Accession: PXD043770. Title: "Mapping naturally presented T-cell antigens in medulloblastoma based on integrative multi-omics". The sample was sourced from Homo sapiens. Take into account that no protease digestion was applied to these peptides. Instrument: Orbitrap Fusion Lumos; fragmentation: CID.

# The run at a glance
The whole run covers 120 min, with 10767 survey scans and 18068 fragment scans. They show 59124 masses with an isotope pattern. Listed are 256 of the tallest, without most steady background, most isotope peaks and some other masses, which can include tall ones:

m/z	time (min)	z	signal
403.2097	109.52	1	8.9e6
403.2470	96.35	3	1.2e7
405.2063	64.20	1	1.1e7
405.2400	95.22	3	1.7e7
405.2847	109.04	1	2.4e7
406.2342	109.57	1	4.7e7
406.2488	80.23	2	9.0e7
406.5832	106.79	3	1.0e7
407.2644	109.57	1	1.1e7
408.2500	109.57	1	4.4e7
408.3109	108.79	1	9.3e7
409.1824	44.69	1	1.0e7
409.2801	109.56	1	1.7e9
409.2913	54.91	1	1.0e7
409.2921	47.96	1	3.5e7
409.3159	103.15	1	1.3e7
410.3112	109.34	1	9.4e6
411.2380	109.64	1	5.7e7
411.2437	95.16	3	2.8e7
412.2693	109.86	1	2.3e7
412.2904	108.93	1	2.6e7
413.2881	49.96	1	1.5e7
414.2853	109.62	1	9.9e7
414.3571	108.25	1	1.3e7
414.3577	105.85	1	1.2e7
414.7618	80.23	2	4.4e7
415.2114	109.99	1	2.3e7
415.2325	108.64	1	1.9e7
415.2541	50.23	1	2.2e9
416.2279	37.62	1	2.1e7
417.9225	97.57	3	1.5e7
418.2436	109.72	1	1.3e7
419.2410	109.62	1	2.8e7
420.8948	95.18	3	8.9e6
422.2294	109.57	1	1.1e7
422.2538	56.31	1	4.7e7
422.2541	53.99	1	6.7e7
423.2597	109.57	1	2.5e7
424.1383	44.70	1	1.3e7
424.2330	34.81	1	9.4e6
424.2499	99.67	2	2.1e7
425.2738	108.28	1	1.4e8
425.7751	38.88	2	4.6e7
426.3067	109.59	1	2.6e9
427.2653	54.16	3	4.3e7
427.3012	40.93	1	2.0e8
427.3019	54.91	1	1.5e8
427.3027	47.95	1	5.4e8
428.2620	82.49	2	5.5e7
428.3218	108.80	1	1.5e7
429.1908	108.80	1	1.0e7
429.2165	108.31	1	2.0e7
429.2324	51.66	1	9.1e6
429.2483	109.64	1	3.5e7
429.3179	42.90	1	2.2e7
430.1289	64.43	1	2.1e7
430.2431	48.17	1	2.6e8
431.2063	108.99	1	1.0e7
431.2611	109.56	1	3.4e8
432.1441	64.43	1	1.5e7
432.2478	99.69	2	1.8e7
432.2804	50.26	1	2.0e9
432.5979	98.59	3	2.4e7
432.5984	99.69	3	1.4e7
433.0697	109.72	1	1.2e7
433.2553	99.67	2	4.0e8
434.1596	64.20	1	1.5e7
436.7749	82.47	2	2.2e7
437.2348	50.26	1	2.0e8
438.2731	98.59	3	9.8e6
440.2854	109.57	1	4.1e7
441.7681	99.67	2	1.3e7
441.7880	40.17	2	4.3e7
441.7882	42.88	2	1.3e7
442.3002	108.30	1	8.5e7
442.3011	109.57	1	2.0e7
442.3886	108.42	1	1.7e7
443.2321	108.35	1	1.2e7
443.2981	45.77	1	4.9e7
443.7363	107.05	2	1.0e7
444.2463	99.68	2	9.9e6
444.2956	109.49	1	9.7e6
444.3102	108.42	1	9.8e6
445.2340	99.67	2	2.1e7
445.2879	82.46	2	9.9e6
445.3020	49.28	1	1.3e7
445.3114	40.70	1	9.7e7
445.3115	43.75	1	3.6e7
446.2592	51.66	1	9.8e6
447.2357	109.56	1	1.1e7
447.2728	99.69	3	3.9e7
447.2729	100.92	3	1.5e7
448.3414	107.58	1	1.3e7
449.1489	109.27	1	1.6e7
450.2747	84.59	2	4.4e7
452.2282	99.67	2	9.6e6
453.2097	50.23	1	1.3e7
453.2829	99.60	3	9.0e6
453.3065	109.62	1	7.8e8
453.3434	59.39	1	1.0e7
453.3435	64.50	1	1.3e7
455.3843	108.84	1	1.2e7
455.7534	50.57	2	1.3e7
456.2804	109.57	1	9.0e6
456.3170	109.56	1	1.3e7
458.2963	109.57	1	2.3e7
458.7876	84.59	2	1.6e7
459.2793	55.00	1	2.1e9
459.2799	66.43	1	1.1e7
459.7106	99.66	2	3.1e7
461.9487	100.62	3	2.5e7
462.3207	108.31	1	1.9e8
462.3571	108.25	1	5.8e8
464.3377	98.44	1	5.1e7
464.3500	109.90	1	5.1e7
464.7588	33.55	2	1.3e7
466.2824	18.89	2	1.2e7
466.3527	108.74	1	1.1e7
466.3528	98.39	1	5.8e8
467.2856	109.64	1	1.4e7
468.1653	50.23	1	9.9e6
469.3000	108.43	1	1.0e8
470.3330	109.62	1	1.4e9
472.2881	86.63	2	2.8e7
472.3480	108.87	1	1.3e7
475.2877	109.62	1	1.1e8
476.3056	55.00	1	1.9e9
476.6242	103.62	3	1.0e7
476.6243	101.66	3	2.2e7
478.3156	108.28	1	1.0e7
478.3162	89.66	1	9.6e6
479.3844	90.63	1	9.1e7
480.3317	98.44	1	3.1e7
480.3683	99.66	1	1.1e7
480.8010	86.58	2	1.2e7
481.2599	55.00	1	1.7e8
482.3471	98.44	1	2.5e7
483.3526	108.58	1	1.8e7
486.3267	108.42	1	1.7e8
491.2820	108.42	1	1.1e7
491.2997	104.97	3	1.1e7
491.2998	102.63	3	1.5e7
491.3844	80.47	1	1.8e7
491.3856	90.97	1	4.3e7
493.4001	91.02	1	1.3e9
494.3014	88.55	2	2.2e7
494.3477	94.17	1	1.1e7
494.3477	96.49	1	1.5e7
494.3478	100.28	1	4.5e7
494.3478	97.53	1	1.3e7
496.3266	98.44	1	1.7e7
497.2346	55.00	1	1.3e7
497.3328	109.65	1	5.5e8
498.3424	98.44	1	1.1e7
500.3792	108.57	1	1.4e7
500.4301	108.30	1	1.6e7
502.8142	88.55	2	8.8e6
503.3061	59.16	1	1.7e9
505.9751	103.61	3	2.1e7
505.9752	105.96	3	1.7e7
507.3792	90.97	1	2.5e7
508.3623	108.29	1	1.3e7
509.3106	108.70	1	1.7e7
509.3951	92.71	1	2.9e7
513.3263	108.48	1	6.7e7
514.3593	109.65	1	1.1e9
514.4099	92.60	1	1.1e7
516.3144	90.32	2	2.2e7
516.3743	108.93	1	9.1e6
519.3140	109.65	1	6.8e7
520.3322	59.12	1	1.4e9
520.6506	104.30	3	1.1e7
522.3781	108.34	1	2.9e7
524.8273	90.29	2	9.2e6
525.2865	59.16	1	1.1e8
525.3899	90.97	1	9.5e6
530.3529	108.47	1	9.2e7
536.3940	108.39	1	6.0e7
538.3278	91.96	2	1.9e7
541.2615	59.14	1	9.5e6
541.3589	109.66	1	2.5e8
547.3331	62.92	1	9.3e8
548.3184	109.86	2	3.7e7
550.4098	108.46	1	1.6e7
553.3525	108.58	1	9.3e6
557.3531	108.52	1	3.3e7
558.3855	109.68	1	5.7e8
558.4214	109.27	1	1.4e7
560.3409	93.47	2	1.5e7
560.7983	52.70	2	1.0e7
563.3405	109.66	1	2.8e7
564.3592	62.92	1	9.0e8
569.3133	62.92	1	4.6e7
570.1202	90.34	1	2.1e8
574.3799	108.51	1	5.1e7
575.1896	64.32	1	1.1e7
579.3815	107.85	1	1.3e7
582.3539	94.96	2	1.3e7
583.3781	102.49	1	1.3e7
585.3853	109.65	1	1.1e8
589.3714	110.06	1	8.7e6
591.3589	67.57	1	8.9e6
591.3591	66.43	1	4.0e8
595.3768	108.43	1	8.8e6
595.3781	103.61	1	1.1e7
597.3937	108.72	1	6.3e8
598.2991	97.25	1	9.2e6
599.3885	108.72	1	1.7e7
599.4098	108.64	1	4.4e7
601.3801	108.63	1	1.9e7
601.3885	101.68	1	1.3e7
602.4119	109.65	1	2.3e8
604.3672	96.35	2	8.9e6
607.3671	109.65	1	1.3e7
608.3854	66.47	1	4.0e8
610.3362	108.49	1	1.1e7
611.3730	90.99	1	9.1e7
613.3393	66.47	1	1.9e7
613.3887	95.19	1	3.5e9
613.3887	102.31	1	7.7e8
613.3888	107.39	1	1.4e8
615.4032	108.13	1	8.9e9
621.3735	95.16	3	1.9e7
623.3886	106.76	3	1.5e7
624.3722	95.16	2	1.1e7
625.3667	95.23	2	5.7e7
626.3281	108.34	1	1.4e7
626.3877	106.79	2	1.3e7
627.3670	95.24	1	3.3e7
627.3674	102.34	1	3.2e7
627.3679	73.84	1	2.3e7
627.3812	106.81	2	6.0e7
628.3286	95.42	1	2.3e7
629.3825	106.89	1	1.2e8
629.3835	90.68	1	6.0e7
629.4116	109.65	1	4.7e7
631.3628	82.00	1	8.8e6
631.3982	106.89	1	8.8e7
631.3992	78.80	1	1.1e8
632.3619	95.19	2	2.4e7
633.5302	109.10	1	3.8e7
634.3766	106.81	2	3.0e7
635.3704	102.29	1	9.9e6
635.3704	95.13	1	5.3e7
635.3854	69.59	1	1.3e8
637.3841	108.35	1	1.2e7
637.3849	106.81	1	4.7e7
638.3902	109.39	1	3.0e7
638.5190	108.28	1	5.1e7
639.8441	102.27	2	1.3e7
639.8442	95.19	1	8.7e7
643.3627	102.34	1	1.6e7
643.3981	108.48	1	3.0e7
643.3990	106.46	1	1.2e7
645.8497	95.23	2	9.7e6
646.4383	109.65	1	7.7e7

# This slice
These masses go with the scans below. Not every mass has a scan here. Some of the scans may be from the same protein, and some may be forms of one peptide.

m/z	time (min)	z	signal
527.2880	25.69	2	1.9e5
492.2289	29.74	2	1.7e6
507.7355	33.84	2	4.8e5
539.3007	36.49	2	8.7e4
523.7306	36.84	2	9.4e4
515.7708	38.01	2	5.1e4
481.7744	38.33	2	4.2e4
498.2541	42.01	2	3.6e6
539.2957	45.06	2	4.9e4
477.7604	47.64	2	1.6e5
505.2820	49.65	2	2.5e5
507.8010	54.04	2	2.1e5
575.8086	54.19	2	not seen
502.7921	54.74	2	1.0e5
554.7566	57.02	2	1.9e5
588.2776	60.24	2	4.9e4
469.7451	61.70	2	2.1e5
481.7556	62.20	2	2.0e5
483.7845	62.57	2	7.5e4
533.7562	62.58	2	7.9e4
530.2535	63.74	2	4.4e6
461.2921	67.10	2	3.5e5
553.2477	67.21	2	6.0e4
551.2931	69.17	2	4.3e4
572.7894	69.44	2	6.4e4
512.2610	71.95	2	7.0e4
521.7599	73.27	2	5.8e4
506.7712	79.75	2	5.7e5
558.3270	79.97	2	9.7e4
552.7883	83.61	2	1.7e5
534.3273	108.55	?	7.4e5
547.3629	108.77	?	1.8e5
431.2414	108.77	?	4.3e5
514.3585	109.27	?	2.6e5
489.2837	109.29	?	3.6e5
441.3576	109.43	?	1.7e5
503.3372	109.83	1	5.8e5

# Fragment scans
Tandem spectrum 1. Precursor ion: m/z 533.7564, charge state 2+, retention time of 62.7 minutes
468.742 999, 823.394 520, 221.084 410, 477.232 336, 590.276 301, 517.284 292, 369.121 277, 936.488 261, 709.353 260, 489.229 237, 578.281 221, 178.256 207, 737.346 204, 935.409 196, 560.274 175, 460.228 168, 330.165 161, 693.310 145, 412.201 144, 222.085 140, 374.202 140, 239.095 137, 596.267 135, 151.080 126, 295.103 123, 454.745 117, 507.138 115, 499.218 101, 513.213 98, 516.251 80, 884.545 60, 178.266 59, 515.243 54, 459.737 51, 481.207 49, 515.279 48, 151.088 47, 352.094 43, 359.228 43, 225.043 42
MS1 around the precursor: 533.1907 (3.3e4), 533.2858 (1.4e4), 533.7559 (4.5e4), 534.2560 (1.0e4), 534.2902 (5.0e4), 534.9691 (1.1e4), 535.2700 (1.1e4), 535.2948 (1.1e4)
First choice: SEIFTDNQI
Match probability: 0.99
From: Zinc finger and BTB domain-containing protein 40 (ZBTB40, Q9NUA8)
Identified fragments: 330.165 (b3); 374.202 (y3); 477.232 (b4); 489.229 (y4); 560.274 (b5-18); 578.281 (b5); 590.276 (y5); 693.310 (b6); 737.346 (y6); 935.409 (b8)

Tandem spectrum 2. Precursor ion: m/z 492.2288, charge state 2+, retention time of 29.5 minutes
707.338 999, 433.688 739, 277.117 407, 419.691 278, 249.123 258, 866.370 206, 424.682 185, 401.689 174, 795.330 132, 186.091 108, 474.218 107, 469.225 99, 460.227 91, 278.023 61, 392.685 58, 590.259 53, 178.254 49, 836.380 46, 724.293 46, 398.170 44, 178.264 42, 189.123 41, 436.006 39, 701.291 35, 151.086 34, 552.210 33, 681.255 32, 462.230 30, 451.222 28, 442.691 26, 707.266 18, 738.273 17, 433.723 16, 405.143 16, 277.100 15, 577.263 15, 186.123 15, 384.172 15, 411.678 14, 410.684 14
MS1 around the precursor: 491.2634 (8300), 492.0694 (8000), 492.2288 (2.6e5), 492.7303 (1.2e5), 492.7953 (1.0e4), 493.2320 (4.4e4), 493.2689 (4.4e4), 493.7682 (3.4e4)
First choice: FEGKDM[Oxidation]AAV
Match probability: 0.99
From: Transgelin (TAGLN, Q01995)
Identified fragments: 186.123 (internal-GK); 189.123 (y2); 249.123 (a2); 277.117 (b2); 398.170 (b7^2); 405.143 (internal-DM[Oxidation]AA); 424.682 (b8-18^2); 433.688 (b8^2); 460.227 (p-64^2); 462.230 (b4); 577.263 (b5); 707.266 (b6-17); 707.338 (y7); 724.293 (b6); 795.330 (b7); 836.380 (y8); 866.370 (b8)

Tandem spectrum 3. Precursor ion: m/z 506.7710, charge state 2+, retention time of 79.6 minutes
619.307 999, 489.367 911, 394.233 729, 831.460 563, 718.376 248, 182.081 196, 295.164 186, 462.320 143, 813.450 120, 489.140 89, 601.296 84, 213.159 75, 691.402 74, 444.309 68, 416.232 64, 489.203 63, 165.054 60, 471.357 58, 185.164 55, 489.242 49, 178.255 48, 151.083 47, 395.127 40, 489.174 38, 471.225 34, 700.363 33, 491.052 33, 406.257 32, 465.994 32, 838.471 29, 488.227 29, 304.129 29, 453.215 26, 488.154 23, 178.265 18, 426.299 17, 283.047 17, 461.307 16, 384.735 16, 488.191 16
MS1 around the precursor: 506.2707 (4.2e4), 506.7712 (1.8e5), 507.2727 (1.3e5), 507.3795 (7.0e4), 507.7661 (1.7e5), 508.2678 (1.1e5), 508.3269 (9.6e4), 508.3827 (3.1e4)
First choice: SSFPTVVIY
Match probability: 0.99
From: GPN-loop GTPase 1 (GPN1, Q9HCN4)
Identified fragments: 182.081 (y1); 185.164 (internal-VI-28); 213.159 (internal-VI); 295.164 (y2); 304.129 (b3-18); 394.233 (y3); 601.296 (b6-18); 619.307 (b6); 691.402 (y6); 700.363 (b7-18); 718.376 (b7); 813.450 (b8-18); 831.460 (b8); 838.471 (y7)

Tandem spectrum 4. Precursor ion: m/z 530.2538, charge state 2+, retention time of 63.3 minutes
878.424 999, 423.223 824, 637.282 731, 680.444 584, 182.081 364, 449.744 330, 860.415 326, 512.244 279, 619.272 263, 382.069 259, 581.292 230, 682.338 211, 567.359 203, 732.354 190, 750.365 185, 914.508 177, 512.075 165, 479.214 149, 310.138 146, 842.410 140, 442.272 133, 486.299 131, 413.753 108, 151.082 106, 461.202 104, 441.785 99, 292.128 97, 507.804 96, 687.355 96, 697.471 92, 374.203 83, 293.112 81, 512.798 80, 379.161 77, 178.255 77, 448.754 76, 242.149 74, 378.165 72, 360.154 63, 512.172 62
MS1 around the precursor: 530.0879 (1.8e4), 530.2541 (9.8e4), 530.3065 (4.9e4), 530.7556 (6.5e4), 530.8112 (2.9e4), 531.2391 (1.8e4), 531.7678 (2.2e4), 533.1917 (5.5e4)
First choice: ETFTGTLQY
Match probability: 0.99
From: Mitogen-activated protein kinase kinase kinase 5 (MAP3K5, Q99683) (or a close relative)
Identified fragments: 182.081 (y1); 242.149 (internal-LQ); 292.128 (y2-18); 293.112 (y2-17); 310.138 (y2); 360.154 (b3-18); 378.165 (b3); 423.223 (y3); 461.202 (b4-18); 479.214 (b4); 581.292 (y5); 619.272 (b6-18); 637.282 (b6); 682.338 (y6); 732.354 (b7-18); 750.365 (b7); 860.415 (b8-18); 878.424 (b8)

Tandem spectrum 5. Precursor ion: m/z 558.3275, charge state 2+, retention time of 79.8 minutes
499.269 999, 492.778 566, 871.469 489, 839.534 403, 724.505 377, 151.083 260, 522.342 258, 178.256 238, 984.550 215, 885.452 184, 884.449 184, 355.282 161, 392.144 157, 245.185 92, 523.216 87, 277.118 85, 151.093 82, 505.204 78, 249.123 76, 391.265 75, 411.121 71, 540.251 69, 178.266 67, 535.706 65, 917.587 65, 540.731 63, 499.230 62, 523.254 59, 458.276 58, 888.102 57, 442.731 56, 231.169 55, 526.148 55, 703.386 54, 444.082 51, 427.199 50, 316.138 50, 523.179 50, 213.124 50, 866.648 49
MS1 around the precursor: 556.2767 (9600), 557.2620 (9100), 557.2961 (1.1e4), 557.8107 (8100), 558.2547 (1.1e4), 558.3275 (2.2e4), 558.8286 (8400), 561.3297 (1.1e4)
First choice: FEDPRLILI
Match probability: 0.99
From: Integrator complex subunit 15 (INTS15, Q96N11)
Identified fragments: 245.185 (y2); 249.123 (a2); 277.118 (b2); 392.144 (b3); 492.778 (b8^2); 724.505 (y6); 839.534 (y7); 871.469 (b7); 984.550 (b8)

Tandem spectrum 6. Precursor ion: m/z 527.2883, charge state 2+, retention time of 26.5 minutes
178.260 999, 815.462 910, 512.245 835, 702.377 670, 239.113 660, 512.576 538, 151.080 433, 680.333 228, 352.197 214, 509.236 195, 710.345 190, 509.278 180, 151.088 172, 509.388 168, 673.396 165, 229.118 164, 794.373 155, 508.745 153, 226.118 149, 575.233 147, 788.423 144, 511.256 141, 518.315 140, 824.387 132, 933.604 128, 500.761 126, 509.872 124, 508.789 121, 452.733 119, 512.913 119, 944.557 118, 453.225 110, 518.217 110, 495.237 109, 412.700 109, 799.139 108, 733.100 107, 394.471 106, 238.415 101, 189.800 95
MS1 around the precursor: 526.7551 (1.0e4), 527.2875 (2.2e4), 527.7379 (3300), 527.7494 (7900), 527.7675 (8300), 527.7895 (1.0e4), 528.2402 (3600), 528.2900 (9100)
First choice: THLEAQNKI
Match probability: 0.50
Runners-up: THIEAQNKI (prob. 0.50)
From: PDZ and LIM domain protein 5 (PDLIM5, Q96HC4) (or a close relative)
Identified fragments, taking the likeliest candidate: 239.113 (b2); 352.197 (b3); 452.733 (b8-18^2); 453.225 (b8-17^2); 680.333 (b6); 702.377 (y6); 794.373 (b7); 815.462 (y7)

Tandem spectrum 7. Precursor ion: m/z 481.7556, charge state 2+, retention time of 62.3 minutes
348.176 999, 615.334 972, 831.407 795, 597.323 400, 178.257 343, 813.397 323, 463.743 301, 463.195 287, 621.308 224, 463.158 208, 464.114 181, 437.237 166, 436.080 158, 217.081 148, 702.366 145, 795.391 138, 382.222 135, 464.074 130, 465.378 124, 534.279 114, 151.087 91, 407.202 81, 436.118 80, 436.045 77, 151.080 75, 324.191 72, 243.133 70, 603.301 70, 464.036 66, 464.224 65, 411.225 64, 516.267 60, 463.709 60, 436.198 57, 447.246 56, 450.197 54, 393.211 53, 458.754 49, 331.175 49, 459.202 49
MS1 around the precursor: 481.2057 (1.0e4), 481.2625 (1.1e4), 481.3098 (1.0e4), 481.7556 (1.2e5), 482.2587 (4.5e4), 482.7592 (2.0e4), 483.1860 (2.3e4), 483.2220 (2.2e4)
First choice: EVISSVSEL
Match probability: 0.99
From: Midasin (MDN1, Q9NU22)
Identified fragments: 217.081 (internal-SE); 243.133 (y2-18); 324.191 (b3-18); 348.176 (y3); 411.225 (b4-18); 447.246 (y4); 516.267 (b5); 534.279 (y5); 597.323 (b6-18); 603.301 (y6-18); 615.334 (b6); 621.308 (y6); 702.366 (b7); 813.397 (b8-18); 831.407 (b8)

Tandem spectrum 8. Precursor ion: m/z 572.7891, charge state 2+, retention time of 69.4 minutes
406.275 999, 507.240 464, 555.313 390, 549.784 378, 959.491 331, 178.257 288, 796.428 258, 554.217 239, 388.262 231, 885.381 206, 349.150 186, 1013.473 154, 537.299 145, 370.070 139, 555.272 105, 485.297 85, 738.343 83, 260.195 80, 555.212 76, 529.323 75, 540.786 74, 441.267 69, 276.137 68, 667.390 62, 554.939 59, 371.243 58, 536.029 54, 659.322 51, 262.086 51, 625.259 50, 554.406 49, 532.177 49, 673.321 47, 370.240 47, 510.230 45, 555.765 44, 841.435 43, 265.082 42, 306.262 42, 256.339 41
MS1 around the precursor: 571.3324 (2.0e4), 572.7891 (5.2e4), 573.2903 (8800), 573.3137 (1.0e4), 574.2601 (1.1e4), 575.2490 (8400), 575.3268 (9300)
First choice: NAYEFIM[Oxidation]KL
Match probability: 0.99
From: Phosphatidylcholine translocator ABCB4 (ABCB4, P21439)
Identified fragments: 260.195 (y2); 349.150 (b3); 507.240 (b8^2); 540.786 (p-64^2); 625.259 (b5); 667.390 (y5); 738.343 (b6); 796.428 (y6); 885.381 (b7); 959.491 (y7); 1013.473 (b8)

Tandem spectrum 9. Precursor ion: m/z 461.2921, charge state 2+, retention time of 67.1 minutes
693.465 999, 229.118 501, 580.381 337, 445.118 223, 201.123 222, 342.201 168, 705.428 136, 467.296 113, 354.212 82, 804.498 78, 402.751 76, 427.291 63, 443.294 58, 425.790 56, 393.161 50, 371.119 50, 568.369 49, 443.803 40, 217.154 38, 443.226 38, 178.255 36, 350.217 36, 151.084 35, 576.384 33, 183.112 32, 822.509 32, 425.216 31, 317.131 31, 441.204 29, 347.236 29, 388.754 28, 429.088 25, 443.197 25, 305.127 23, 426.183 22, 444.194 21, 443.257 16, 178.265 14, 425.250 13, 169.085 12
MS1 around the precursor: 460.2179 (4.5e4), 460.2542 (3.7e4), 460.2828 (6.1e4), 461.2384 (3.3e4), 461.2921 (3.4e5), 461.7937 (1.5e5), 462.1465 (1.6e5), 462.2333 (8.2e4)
First choice: VEIILHVV
Match probability: 0.99
From: 26S proteasome non-ATPase regulatory subunit 13 (PSMD13, Q9UNM6)
Identified fragments: 201.123 (a2); 217.154 (y2); 229.118 (b2); 342.201 (b3); 347.236 (y6^2); 350.217 (internal-LHV); 354.212 (y3); 402.751 (b7^2); 467.296 (y4); 568.369 (b5); 580.381 (y5); 693.465 (y6); 705.428 (b6); 804.498 (b7); 822.509 (y7)

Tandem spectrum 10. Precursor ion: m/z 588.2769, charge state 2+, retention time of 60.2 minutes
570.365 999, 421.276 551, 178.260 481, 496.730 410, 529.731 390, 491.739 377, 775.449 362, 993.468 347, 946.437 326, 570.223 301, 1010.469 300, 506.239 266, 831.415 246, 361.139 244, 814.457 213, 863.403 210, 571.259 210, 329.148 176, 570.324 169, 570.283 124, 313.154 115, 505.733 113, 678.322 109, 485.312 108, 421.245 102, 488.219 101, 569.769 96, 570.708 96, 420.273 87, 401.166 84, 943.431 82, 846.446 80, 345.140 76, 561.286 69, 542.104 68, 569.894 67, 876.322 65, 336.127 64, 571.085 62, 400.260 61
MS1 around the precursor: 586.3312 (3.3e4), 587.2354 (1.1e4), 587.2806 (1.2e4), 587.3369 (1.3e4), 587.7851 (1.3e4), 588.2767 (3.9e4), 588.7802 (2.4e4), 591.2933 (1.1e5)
First choice: TQDPHVNAFF
Match probability: 0.85
Runners-up: other (prob. 0.15)
From: Dedicator of cytokinesis protein 10 (DOCK10, Q96BY6)
Identified fragments: 313.154 (y2); 345.140 (b3); 496.730 (b9-18^2); 505.733 (b9^2); 678.322 (b6); 831.415 (y7); 863.403 (b8); 946.437 (y8); 1010.469 (b9)

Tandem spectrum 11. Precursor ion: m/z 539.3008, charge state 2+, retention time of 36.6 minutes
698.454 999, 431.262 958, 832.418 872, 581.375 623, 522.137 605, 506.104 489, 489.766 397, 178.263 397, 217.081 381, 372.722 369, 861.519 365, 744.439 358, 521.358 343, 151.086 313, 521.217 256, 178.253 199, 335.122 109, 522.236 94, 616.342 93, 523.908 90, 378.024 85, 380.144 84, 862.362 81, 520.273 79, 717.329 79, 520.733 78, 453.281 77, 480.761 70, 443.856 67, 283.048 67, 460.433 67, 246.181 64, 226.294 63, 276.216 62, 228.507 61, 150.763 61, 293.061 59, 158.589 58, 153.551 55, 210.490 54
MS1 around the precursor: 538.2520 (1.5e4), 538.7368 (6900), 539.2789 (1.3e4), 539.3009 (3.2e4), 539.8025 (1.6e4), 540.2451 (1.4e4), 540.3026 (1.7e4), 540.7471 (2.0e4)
First choice: SEYPKNIKV
Match probability: 0.99
From: Matrix metalloproteinase-14 (MMP14, P50281)
Identified fragments: 217.081 (b2); 246.181 (y2); 380.144 (b3); 431.262 (y7^2); 453.281 (internal-PKNI); 480.761 (b8^2); 581.375 (internal-PKNIK); 698.454 (y6); 832.418 (b7); 861.519 (y7)

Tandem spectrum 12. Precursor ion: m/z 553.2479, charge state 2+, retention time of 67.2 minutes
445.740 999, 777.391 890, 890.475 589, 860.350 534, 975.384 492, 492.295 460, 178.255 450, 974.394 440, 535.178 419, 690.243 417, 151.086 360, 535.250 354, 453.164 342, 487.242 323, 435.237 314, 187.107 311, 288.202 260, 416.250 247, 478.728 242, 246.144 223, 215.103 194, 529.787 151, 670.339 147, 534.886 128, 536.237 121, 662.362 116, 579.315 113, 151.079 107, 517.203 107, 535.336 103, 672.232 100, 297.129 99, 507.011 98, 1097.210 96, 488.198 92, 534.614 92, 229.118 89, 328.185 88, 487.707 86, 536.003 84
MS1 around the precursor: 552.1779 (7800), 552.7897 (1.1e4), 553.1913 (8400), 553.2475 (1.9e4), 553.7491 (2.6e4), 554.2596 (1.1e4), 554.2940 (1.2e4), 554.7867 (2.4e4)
First choice: YEM[Oxidation]SYGLNI
Match probability: 0.99
From: Transducin-like enhancer protein 2 (TLE2, Q04725) (or a close relative)
Identified fragments: 229.118 (y2-17); 246.144 (y2); 416.250 (y4); 579.315 (y5); 672.232 (b5-18); 690.243 (b5); 860.350 (b7); 974.394 (b8)
Looks chimeric with: DVIDNIM[Oxidation]RL, charge 2, m/z 552.79; its peaks: 215.103 (b2); 288.202 (y2); 328.185 (b3); 435.237 (y3); 662.362 (y5); 670.339 (b6); 777.391 (y6); 890.475 (y7)

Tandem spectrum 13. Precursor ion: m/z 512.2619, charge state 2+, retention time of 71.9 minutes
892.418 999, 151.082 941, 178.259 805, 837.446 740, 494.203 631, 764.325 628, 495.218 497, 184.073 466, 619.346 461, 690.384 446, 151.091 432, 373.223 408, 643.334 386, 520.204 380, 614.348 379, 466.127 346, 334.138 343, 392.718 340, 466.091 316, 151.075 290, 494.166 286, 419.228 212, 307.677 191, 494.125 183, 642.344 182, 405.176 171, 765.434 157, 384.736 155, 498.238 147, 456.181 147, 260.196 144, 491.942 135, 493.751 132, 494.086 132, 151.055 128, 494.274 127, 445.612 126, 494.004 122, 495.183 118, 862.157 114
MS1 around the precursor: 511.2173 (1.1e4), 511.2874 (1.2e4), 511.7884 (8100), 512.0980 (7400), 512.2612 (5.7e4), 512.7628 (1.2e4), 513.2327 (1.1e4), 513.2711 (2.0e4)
First choice: GEFADPFKL
Match probability: 0.99
From: Nuclear pore complex protein Nup155 (NUP155, O75694)
Identified fragments: 260.196 (y2); 334.138 (b3); 373.223 (internal-PFK); 405.176 (b4); 419.228 (y7^2); 520.204 (b5); 619.346 (y5); 690.384 (y6); 764.325 (b7); 837.446 (y7); 892.418 (b8)

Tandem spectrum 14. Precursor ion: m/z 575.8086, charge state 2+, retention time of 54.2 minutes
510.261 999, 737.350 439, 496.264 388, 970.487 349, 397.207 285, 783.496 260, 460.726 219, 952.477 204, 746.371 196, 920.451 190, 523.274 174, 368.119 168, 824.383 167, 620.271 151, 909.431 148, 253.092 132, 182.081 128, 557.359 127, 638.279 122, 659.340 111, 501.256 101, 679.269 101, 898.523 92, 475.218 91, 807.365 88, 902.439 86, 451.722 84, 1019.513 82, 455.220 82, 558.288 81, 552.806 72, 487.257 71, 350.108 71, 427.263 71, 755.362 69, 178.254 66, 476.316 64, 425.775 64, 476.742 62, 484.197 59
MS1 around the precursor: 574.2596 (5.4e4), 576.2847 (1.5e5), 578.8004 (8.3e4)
First choice: DHDPVDKIVL
Match probability: 0.99
From: Heterogeneous nuclear ribonucleoproteins A2/B1 (HNRNPA2B1, P22626)
Identified fragments: 253.092 (b2); 350.108 (b3-18); 368.119 (b3); 451.722 (b8-18^2); 460.726 (b8^2); 501.256 (b9-18^2); 510.261 (b9^2); 679.269 (b6); 783.496 (y7); 807.365 (b7); 898.523 (y8); 902.439 (b8-18); 920.451 (b8); 1019.513 (b9)
Looks chimeric with: EIYSYVSKY, charge 2, m/z 576.28; its peaks: 182.081 (y1); 397.207 (y3); 659.340 (y5); 746.371 (y6); 755.362 (b6); 909.431 (y7); 970.487 (b8)

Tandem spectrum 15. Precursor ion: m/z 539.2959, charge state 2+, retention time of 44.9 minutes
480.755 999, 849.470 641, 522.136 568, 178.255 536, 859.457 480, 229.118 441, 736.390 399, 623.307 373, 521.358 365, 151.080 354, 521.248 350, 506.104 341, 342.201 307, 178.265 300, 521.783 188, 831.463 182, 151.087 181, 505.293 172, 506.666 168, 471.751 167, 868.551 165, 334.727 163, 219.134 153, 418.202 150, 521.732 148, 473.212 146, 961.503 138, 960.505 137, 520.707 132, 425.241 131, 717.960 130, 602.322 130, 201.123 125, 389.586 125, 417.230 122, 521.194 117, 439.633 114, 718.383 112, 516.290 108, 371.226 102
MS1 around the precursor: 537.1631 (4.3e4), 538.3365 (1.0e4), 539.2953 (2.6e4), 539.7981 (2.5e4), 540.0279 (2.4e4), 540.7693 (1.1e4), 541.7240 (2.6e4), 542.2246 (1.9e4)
First choice: VEIIM[Oxidation]KETV
Match probability: 0.99
From: GDH/6PGL endoplasmic bifunctional protein (H6PD, O95479)
Identified fragments: 201.123 (a2); 219.134 (y2); 229.118 (b2); 342.201 (b3); 425.241 (y7^2); 471.751 (b8-18^2); 480.755 (b8^2); 602.322 (b5); 623.307 (y5); 718.383 (y6-18); 736.390 (y6); 831.463 (y7-18); 849.470 (y7); 859.457 (b7); 960.505 (b8); 961.503 (b8 isotope)

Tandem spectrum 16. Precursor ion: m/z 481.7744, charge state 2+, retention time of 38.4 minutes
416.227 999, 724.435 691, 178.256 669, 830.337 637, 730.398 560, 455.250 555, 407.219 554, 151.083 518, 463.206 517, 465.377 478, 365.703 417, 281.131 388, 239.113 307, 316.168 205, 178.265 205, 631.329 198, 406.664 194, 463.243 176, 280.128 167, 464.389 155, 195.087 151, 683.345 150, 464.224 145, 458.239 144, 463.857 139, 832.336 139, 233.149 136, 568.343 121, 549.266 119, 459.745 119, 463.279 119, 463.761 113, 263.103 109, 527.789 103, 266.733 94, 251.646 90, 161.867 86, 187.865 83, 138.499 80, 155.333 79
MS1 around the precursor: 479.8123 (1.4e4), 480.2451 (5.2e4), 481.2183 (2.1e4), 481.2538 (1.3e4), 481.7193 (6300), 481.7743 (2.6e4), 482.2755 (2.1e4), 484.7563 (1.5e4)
First choice: THGVVHVTI
Match probability: 0.99
From: Protein NDRG3 (NDRG3, Q9UGV2)
Identified fragments: 233.149 (y2); 239.113 (b2); 316.168 (b6^2); 365.703 (b7^2); 407.219 (b8-18^2); 416.227 (b8^2); 568.343 (y5); 631.329 (b6); 724.435 (y7); 730.398 (b7)

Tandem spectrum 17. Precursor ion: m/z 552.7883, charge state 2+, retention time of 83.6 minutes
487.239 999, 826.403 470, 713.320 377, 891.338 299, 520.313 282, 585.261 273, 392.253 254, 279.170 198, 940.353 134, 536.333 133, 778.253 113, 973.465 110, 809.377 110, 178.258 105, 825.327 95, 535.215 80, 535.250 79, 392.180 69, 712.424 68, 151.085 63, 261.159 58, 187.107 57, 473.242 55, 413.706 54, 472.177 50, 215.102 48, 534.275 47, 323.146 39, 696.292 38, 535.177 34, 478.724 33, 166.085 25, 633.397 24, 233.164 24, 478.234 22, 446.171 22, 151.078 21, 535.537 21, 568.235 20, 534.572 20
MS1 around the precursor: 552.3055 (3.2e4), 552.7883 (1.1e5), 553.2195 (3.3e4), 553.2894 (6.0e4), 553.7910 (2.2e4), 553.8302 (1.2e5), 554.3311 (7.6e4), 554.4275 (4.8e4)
First choice: NQDNLQLFL
Match probability: 0.99
From: Protein NDRG3 (NDRG3, Q9UGV2)
Identified fragments: 261.159 (y2-18); 279.170 (y2); 392.253 (y3); 472.177 (b4); 520.313 (y4); 568.235 (b5-17); 585.261 (b5); 633.397 (y5); 696.292 (b6-17); 713.320 (b6); 809.377 (b7-17); 826.403 (b7); 973.465 (b8)

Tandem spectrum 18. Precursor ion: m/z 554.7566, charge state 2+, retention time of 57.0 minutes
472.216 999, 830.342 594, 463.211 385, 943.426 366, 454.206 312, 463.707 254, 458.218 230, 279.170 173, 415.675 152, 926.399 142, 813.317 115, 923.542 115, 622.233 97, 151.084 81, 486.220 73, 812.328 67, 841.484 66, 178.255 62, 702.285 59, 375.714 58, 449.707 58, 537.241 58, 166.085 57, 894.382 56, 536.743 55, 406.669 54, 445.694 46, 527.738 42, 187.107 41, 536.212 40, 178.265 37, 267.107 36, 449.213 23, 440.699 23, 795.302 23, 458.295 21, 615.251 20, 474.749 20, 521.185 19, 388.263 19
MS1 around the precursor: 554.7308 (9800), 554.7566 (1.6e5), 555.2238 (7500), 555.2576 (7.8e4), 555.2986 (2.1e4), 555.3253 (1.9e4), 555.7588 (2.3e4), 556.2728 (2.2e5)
First choice: QHDFSSQIF
Match probability: 0.99
From: Transducin-like enhancer protein 2 (TLE2, Q04725)
Identified fragments: 166.085 (y1); 279.170 (y2); 406.669 (b7-18^2); 415.675 (b7^2); 463.211 (b8-18^2); 463.707 (b8-17^2); 472.216 (b8^2); 615.251 (b5); 702.285 (b6); 812.328 (b7-18); 813.317 (b7-17); 830.342 (b7); 926.399 (b8-17); 943.426 (b8)

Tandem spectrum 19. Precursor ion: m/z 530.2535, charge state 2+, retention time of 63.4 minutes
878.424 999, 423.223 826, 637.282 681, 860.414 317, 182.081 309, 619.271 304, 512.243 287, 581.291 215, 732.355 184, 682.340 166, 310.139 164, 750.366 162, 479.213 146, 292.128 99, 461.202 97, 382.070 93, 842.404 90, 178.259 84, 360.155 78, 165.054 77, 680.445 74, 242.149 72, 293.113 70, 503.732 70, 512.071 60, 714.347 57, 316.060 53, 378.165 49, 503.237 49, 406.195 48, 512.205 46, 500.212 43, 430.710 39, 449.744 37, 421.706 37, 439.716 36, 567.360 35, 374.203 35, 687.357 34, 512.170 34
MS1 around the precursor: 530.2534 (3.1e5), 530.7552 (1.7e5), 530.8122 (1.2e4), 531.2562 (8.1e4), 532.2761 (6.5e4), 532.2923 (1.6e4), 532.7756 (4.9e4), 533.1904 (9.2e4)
Same precursor as scan 4 and at about the same time. The peaks in common include scan 4's b6, b7, b8, y1, y2, y3, y5 and y6.
First choice: ETFTGTLQY
Match probability: 0.99
From: Mitogen-activated protein kinase kinase kinase 5 (MAP3K5, Q99683) (or a close relative)
Identified fragments: 182.081 (y1); 242.149 (internal-LQ); 292.128 (y2-18); 293.113 (y2-17); 310.139 (y2); 360.155 (b3-18); 378.165 (b3); 406.195 (y3-17); 423.223 (y3); 461.202 (b4-18); 479.213 (b4); 581.291 (y5); 619.271 (b6-18); 637.282 (b6); 682.340 (y6); 732.355 (b7-18); 750.366 (b7); 860.414 (b8-18); 878.424 (b8)

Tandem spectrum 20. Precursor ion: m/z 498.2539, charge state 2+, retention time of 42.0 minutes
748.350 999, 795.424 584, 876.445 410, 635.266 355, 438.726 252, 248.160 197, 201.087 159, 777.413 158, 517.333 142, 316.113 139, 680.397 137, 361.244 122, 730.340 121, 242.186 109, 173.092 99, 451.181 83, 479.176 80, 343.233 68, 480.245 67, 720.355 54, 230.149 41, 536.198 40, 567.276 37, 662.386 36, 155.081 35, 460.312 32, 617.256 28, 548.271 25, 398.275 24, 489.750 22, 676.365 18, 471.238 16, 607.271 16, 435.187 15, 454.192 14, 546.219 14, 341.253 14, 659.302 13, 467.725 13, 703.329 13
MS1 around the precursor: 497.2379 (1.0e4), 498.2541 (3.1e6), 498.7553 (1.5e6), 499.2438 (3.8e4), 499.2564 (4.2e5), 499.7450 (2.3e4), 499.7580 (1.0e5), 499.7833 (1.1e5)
First choice: AEDYGVIKT
Match probability: 0.99
From: Transgelin (TAGLN, Q01995)
Identified fragments: 173.092 (a2); 201.087 (b2); 230.149 (y2-18); 242.186 (internal-IK); 248.160 (y2); 316.113 (b3); 341.253 (internal-VIK); 343.233 (y3-18); 361.244 (y3); 398.275 (internal-GVIK); 435.187 (internal-DYGV); 438.726 (b8^2); 451.181 (a4); 460.312 (y4); 479.176 (b4); 517.333 (y5); 536.198 (b5); 607.271 (a6); 617.256 (b6-18); 635.266 (b6); 662.386 (y6-18); 680.397 (y6); 720.355 (a7); 730.340 (b7-18); 748.350 (b7); 777.413 (y7-18); 795.424 (y7); 876.445 (b8)

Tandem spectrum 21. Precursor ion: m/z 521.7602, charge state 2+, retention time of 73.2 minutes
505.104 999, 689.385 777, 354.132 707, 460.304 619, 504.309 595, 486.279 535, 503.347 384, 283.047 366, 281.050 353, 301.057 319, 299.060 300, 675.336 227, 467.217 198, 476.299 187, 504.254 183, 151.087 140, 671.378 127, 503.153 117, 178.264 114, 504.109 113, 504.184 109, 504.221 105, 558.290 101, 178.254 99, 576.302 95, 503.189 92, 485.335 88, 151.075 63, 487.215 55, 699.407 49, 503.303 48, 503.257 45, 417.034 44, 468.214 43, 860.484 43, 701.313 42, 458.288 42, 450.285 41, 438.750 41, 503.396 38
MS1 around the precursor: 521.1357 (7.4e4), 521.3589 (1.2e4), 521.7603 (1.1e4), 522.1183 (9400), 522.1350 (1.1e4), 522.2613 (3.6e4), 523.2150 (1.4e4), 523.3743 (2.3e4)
First choice: EVLSFISTM[Oxidation]
Match probability: 0.65
Runners-up: LDSFLITSM[Oxidation] (prob. 0.05); other (prob. 0.30)
From: FAST kinase domain-containing protein 3, mitochondrial (FASTKD3, Q14CZ7), if the peptide is right
Identified fragments, taking the likeliest candidate: 354.132 (y3); 467.217 (y4); 558.290 (b5-18); 576.302 (b5); 671.378 (b6-18); 689.385 (b6); 701.313 (y6)

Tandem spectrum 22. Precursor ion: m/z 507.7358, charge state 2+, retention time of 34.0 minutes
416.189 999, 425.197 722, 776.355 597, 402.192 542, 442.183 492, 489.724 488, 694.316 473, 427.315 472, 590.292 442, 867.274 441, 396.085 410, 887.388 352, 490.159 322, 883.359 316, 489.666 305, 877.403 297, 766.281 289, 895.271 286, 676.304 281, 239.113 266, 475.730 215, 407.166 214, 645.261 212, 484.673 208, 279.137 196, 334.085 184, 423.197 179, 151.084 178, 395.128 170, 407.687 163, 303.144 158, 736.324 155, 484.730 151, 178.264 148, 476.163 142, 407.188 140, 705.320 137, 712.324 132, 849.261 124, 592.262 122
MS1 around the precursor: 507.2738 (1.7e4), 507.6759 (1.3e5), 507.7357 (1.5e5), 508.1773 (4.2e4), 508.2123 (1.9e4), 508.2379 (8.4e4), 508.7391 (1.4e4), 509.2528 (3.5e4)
First choice: HTADISSHF
Match probability: 0.99
From: Dual specificity protein phosphatase 5 (DUSP5, Q16690)
Identified fragments: 239.113 (b2); 303.144 (y2); 407.166 (b4-18); 416.189 (b8-18^2); 425.197 (b8^2); 590.292 (y5); 694.316 (b7-18); 705.320 (y6); 712.324 (b7); 776.355 (y7); 877.403 (y8)

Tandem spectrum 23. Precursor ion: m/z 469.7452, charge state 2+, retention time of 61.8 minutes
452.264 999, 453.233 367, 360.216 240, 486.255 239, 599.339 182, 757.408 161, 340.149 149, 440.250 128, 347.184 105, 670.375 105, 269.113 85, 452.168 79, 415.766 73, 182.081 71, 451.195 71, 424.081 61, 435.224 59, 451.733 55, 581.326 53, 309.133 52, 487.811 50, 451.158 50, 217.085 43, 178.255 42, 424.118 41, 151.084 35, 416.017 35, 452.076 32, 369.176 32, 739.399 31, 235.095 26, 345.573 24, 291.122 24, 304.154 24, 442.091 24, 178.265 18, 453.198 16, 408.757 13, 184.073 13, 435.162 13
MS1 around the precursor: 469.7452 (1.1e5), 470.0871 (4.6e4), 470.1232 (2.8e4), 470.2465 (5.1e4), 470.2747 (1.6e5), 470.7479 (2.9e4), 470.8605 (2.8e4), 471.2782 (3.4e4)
First choice: EISGVIASY
Match probability: 0.90
Runners-up: IDGSILASY (prob. 0.10)
From: Copine-6 (CPNE6, O95741)
Identified fragments, taking the likeliest candidate: 182.081 (y1); 269.113 (y2); 340.149 (y3); 369.176 (b4-18); 435.224 (y4-18); 453.233 (y4); 486.255 (b5); 581.326 (b6-18); 599.339 (b6); 670.375 (b7); 739.399 (b8-18); 757.408 (b8)

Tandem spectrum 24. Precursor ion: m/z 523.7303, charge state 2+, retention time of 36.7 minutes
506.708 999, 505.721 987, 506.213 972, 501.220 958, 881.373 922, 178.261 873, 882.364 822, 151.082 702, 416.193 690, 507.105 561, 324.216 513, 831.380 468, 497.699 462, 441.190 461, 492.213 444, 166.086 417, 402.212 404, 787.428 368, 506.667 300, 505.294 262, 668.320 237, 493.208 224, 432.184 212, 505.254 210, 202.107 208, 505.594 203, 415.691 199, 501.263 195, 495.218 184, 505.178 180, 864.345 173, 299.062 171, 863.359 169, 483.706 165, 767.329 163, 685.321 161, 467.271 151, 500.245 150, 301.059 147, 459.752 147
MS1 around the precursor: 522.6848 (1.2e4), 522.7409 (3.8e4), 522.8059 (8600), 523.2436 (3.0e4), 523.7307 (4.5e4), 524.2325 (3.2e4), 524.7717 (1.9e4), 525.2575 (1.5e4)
First choice: EHIDGTNNF
Match probability: 0.90
From: Protein unc-80 homolog (UNC80, Q8N2C7)
Identified fragments: 166.086 (y1); 432.184 (b8-18^2); 441.190 (b8^2); 495.218 (b4); 767.329 (b7); 863.359 (b8-18); 864.345 (b8-17); 881.373 (b8)

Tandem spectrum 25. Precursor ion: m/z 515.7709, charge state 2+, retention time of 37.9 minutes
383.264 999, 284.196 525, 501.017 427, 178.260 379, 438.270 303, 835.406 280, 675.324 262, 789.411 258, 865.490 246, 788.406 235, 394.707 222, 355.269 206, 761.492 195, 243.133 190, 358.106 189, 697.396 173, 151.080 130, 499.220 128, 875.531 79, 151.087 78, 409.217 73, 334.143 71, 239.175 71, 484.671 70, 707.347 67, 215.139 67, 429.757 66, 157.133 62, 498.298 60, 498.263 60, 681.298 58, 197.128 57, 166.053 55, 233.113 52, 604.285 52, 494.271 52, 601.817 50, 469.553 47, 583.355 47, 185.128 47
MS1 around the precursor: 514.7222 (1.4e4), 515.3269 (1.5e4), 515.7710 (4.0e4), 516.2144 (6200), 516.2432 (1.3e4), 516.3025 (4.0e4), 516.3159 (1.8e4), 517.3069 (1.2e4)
First choice: LELARNPAM[Oxidation]
Match probability: 0.65
Runners-up: LEIARNPAM[Oxidation] (prob. 0.35)
From: Ubiquilin-1 (UBQLN1, Q9UMX0) (or a close relative)
Identified fragments, taking the likeliest candidate: 166.053 (y1); 215.139 (a2); 243.133 (b2); 334.143 (y3); 394.707 (y7^2); 583.355 (b5); 604.285 (y5); 675.324 (y6); 697.396 (b6); 788.406 (y7); 865.490 (b8)

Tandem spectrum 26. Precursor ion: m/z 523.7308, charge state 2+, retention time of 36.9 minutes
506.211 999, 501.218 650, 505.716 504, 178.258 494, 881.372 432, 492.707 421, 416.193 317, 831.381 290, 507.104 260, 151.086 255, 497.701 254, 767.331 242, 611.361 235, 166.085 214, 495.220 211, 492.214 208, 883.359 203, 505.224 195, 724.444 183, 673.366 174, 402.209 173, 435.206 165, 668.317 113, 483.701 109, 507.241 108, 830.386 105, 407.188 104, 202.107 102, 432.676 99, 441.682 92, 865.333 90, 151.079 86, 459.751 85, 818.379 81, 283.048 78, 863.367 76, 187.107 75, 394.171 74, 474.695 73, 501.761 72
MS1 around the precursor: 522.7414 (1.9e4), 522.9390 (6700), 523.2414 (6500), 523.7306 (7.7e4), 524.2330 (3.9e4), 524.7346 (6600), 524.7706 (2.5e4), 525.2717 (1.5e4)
Same precursor as scan 24 and at about the same time. Recurring here: that scan's b4, b7, b8 and y1.
First choice: EHIDGTNNF
Match probability: 0.98
From: Protein unc-80 homolog (UNC80, Q8N2C7)
Identified fragments: 166.085 (y1); 394.171 (y3); 432.676 (b8-17^2); 495.220 (b4); 767.331 (b7); 863.367 (b8-18); 881.372 (b8)

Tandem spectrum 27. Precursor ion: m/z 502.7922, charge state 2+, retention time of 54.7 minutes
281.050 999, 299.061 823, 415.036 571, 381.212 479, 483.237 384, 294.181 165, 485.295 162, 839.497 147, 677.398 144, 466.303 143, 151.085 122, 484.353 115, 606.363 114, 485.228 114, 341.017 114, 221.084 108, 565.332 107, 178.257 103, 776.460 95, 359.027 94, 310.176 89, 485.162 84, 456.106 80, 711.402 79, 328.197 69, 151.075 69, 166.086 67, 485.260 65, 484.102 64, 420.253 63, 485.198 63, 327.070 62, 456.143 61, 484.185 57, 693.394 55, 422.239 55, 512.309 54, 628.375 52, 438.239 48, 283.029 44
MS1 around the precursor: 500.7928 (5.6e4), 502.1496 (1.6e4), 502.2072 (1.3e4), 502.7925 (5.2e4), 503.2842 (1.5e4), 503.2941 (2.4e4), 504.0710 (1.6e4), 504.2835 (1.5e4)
First choice: EVVAIAQKF
Match probability: 0.99
From: Myogenesis-regulating glycosidase (MYORG, Q6NSJ0)
Identified fragments: 166.086 (y1); 294.181 (y2); 310.176 (b3-18); 328.197 (internal-AQK); 381.212 (b4-18); 420.253 (b8^2); 422.239 (y3); 512.309 (b5); 565.332 (b6-18); 606.363 (y5); 677.398 (y6); 693.394 (b7-18); 711.402 (b7); 776.460 (y7); 839.497 (b8)

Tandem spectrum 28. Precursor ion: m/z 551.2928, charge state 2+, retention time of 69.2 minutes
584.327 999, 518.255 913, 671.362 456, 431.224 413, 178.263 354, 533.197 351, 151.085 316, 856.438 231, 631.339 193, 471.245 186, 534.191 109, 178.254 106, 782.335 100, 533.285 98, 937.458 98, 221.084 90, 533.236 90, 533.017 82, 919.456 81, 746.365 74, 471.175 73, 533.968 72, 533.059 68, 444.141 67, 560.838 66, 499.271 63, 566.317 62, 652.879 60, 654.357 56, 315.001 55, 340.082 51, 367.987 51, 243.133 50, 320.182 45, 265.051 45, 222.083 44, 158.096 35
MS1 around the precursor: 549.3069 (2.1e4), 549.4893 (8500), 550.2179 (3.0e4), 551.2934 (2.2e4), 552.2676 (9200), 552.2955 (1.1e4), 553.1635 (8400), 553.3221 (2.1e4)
First choice: LELDLSGQQV
Match probability: 0.99
From: Zinc finger protein with KRAB and SCAN domains 1 (ZKSCAN1, P17029)
Identified fragments: 243.133 (b2); 431.224 (y4); 471.245 (b4); 518.255 (y5); 566.317 (b5-18); 584.327 (b5); 631.339 (y6); 671.362 (b6); 746.365 (y7); 856.438 (b8)

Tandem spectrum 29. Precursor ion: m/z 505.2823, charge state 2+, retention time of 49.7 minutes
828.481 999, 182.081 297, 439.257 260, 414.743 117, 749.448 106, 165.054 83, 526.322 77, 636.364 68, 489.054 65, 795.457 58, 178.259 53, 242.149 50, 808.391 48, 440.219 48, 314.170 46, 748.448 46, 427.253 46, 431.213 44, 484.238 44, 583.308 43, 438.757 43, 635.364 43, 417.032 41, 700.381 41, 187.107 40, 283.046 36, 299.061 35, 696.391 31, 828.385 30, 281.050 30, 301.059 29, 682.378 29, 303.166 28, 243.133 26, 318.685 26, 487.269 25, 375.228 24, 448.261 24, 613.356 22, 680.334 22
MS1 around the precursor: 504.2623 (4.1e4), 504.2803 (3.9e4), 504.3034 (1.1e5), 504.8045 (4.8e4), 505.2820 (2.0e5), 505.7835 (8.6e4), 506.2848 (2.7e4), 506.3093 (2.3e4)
First choice: DVVIVSSKY
Match probability: 0.99
From: Protein OS-9 (OS9, Q13438)
Identified fragments: 182.081 (y1); 187.107 (a2); 303.166 (internal-SSK); 314.170 (b3); 414.743 (b8^2); 427.253 (b4); 438.757 (y8-18^2); 439.257 (y8-17^2); 484.238 (y4); 526.322 (b5); 583.308 (y5); 613.356 (b6); 682.378 (b7-18); 696.391 (y6); 700.381 (b7); 795.457 (y7); 828.481 (b8)

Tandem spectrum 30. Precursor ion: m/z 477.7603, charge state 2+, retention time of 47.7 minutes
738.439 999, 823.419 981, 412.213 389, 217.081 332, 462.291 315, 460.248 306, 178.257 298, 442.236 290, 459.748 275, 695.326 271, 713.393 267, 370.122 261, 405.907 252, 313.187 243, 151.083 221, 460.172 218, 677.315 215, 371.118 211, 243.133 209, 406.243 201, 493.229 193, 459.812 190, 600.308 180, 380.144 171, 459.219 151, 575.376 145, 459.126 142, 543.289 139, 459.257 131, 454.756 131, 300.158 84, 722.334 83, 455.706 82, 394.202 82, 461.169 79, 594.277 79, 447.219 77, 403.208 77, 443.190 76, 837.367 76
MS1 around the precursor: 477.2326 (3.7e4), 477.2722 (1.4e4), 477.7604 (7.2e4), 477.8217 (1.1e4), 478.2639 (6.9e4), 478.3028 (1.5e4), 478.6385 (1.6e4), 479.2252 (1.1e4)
First choice: SEYLTTKI
Match probability: 0.99
From: E3 ubiquitin-protein ligase ARIH1 (ARIH1, Q9Y4X5)
Identified fragments: 217.081 (b2); 380.144 (b3); 403.208 (b7-18^2); 412.213 (b7^2); 462.291 (y4); 493.229 (b4); 575.376 (y5); 594.277 (b5); 677.315 (b6-18); 695.326 (b6); 738.439 (y6); 823.419 (b7)

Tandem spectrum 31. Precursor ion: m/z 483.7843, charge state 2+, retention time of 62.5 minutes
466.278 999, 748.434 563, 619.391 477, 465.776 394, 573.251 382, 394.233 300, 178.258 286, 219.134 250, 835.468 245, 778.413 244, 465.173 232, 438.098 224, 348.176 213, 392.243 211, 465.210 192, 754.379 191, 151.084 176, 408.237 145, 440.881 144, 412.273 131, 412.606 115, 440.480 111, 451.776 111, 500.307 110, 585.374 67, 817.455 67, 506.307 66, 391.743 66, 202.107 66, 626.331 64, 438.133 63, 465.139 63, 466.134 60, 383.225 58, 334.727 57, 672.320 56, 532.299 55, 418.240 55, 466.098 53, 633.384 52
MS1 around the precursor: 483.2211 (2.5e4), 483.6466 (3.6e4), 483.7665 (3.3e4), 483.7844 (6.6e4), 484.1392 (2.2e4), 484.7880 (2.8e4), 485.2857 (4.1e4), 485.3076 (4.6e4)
First choice: AHIIALESI
Match probability: 0.99
From: Acyl-CoA 6-desaturase (FADS2, O95864)
Identified fragments: 219.134 (y2); 348.176 (y3); 418.240 (b8^2); 506.307 (b5); 532.299 (y5); 619.391 (b6); 748.434 (b7); 817.455 (b8-18); 835.468 (b8)

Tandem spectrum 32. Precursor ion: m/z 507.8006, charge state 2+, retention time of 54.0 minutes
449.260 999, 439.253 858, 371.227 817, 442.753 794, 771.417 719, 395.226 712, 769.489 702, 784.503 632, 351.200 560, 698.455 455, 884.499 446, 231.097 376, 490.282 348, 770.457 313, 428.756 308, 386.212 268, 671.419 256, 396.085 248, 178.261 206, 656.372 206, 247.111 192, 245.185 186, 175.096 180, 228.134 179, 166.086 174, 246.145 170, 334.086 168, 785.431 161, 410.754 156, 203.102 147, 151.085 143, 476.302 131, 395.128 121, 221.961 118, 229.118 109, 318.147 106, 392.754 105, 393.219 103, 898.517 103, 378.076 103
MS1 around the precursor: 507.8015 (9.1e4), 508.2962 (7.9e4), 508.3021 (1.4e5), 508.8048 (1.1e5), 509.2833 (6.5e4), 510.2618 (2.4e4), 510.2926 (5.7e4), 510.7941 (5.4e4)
First choice: TEIGRVIQV
Match probability: 0.99
From: Aldehyde dehydrogenase, mitochondrial (ALDH2, P05091)
Identified fragments: 203.102 (a2); 228.134 (y2-18); 229.118 (y2-17); 231.097 (b2); 246.145 (y2); 392.754 (y7^2); 449.260 (b8^2); 656.372 (b6); 671.419 (y6); 784.503 (y7)
Looks chimeric with: VM[Oxidation]APRTVLL, charge 2, m/z 508.30; its peaks: 245.185 (y2); 247.111 (b2); 318.147 (b3); 698.455 (y6); 769.489 (y7); 771.417 (b7); 884.499 (b8)

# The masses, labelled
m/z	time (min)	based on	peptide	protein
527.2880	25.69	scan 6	THLEAQNKI (I or L uncertain)	PDLIM5 (or a close relative)
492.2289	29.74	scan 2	FEGKDM[Oxidation]AAV	TAGLN
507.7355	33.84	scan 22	HTADISSHF	DUSP5
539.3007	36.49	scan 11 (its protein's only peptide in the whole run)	SEYPKNIKV	MMP14 (rests on one peptide)
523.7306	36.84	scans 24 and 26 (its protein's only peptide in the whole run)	EHIDGTNNF	UNC80 (rests on one peptide)
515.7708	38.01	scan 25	LELARNPAM[Oxidation] (I or L uncertain)	UBQLN1 (or a close relative)
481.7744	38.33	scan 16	THGVVHVTI	NDRG3
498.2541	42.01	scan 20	AEDYGVIKT	TAGLN
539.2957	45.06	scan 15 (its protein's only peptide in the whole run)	VEIIM[Oxidation]KETV	H6PD (rests on one peptide)
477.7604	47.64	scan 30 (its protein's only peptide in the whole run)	SEYLTTKI	ARIH1 (rests on one peptide)
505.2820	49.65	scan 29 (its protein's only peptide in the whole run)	DVVIVSSKY	OS9 (rests on one peptide)
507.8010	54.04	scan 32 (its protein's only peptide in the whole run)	TEIGRVIQV	ALDH2 (rests on one peptide)
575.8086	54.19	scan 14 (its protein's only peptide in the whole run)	DHDPVDKIVL	HNRNPA2B1 (rests on one peptide)
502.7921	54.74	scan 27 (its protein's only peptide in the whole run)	EVVAIAQKF	MYORG (rests on one peptide)
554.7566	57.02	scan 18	QHDFSSQIF	TLE2
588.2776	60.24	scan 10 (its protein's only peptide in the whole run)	TQDPHVNAFF	DOCK10 (rests on one peptide)
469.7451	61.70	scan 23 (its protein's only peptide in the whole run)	EISGVIASY	CPNE6 (rests on one peptide)
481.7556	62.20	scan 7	EVISSVSEL	MDN1
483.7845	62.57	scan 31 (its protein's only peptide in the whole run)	AHIIALESI	FADS2 (rests on one peptide)
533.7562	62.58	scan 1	SEIFTDNQI	ZBTB40
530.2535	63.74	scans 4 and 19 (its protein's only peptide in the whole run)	ETFTGTLQY	MAP3K5 (or a close relative) (rests on one peptide)
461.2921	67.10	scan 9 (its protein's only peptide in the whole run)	VEIILHVV	PSMD13 (rests on one peptide)
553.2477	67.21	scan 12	YEM[Oxidation]SYGLNI	TLE2 (or a close relative)
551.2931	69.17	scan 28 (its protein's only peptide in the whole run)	LELDLSGQQV	ZKSCAN1 (rests on one peptide)
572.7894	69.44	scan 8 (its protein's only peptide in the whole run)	NAYEFIM[Oxidation]KL	ABCB4 (rests on one peptide)
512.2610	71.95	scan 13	GEFADPFKL	NUP155
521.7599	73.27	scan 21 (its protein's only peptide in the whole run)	EVLSFISTM[Oxidation] (uncertain)	FASTKD3, if the peptide is right (rests on one peptide)
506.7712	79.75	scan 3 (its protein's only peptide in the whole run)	SSFPTVVIY	GPN1 (rests on one peptide)
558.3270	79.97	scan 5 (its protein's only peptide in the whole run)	FEDPRLILI	INTS15 (rests on one peptide)
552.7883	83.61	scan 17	NQDNLQLFL	NDRG3
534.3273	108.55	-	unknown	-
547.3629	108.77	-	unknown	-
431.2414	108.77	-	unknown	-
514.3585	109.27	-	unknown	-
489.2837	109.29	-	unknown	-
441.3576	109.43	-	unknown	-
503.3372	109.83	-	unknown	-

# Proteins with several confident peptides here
- Scans 2 and 20: 2 peptides of Transgelin (TAGLN, Q01995). These scans cover residues 101-109 and 118-126 of its 201 residues.
- Scans 12 and 18: 2 peptides of Transducin-like enhancer protein 2 (TLE2, Q04725). These scans cover residues 64-72 and 626-634 of its 743 residues. 1 of the peptides could also come from a close relative.
- Scans 16 and 17: 2 peptides of Protein NDRG3 (NDRG3, Q9UGV2). These scans cover residues 38-46 and 218-226 of its 375 residues.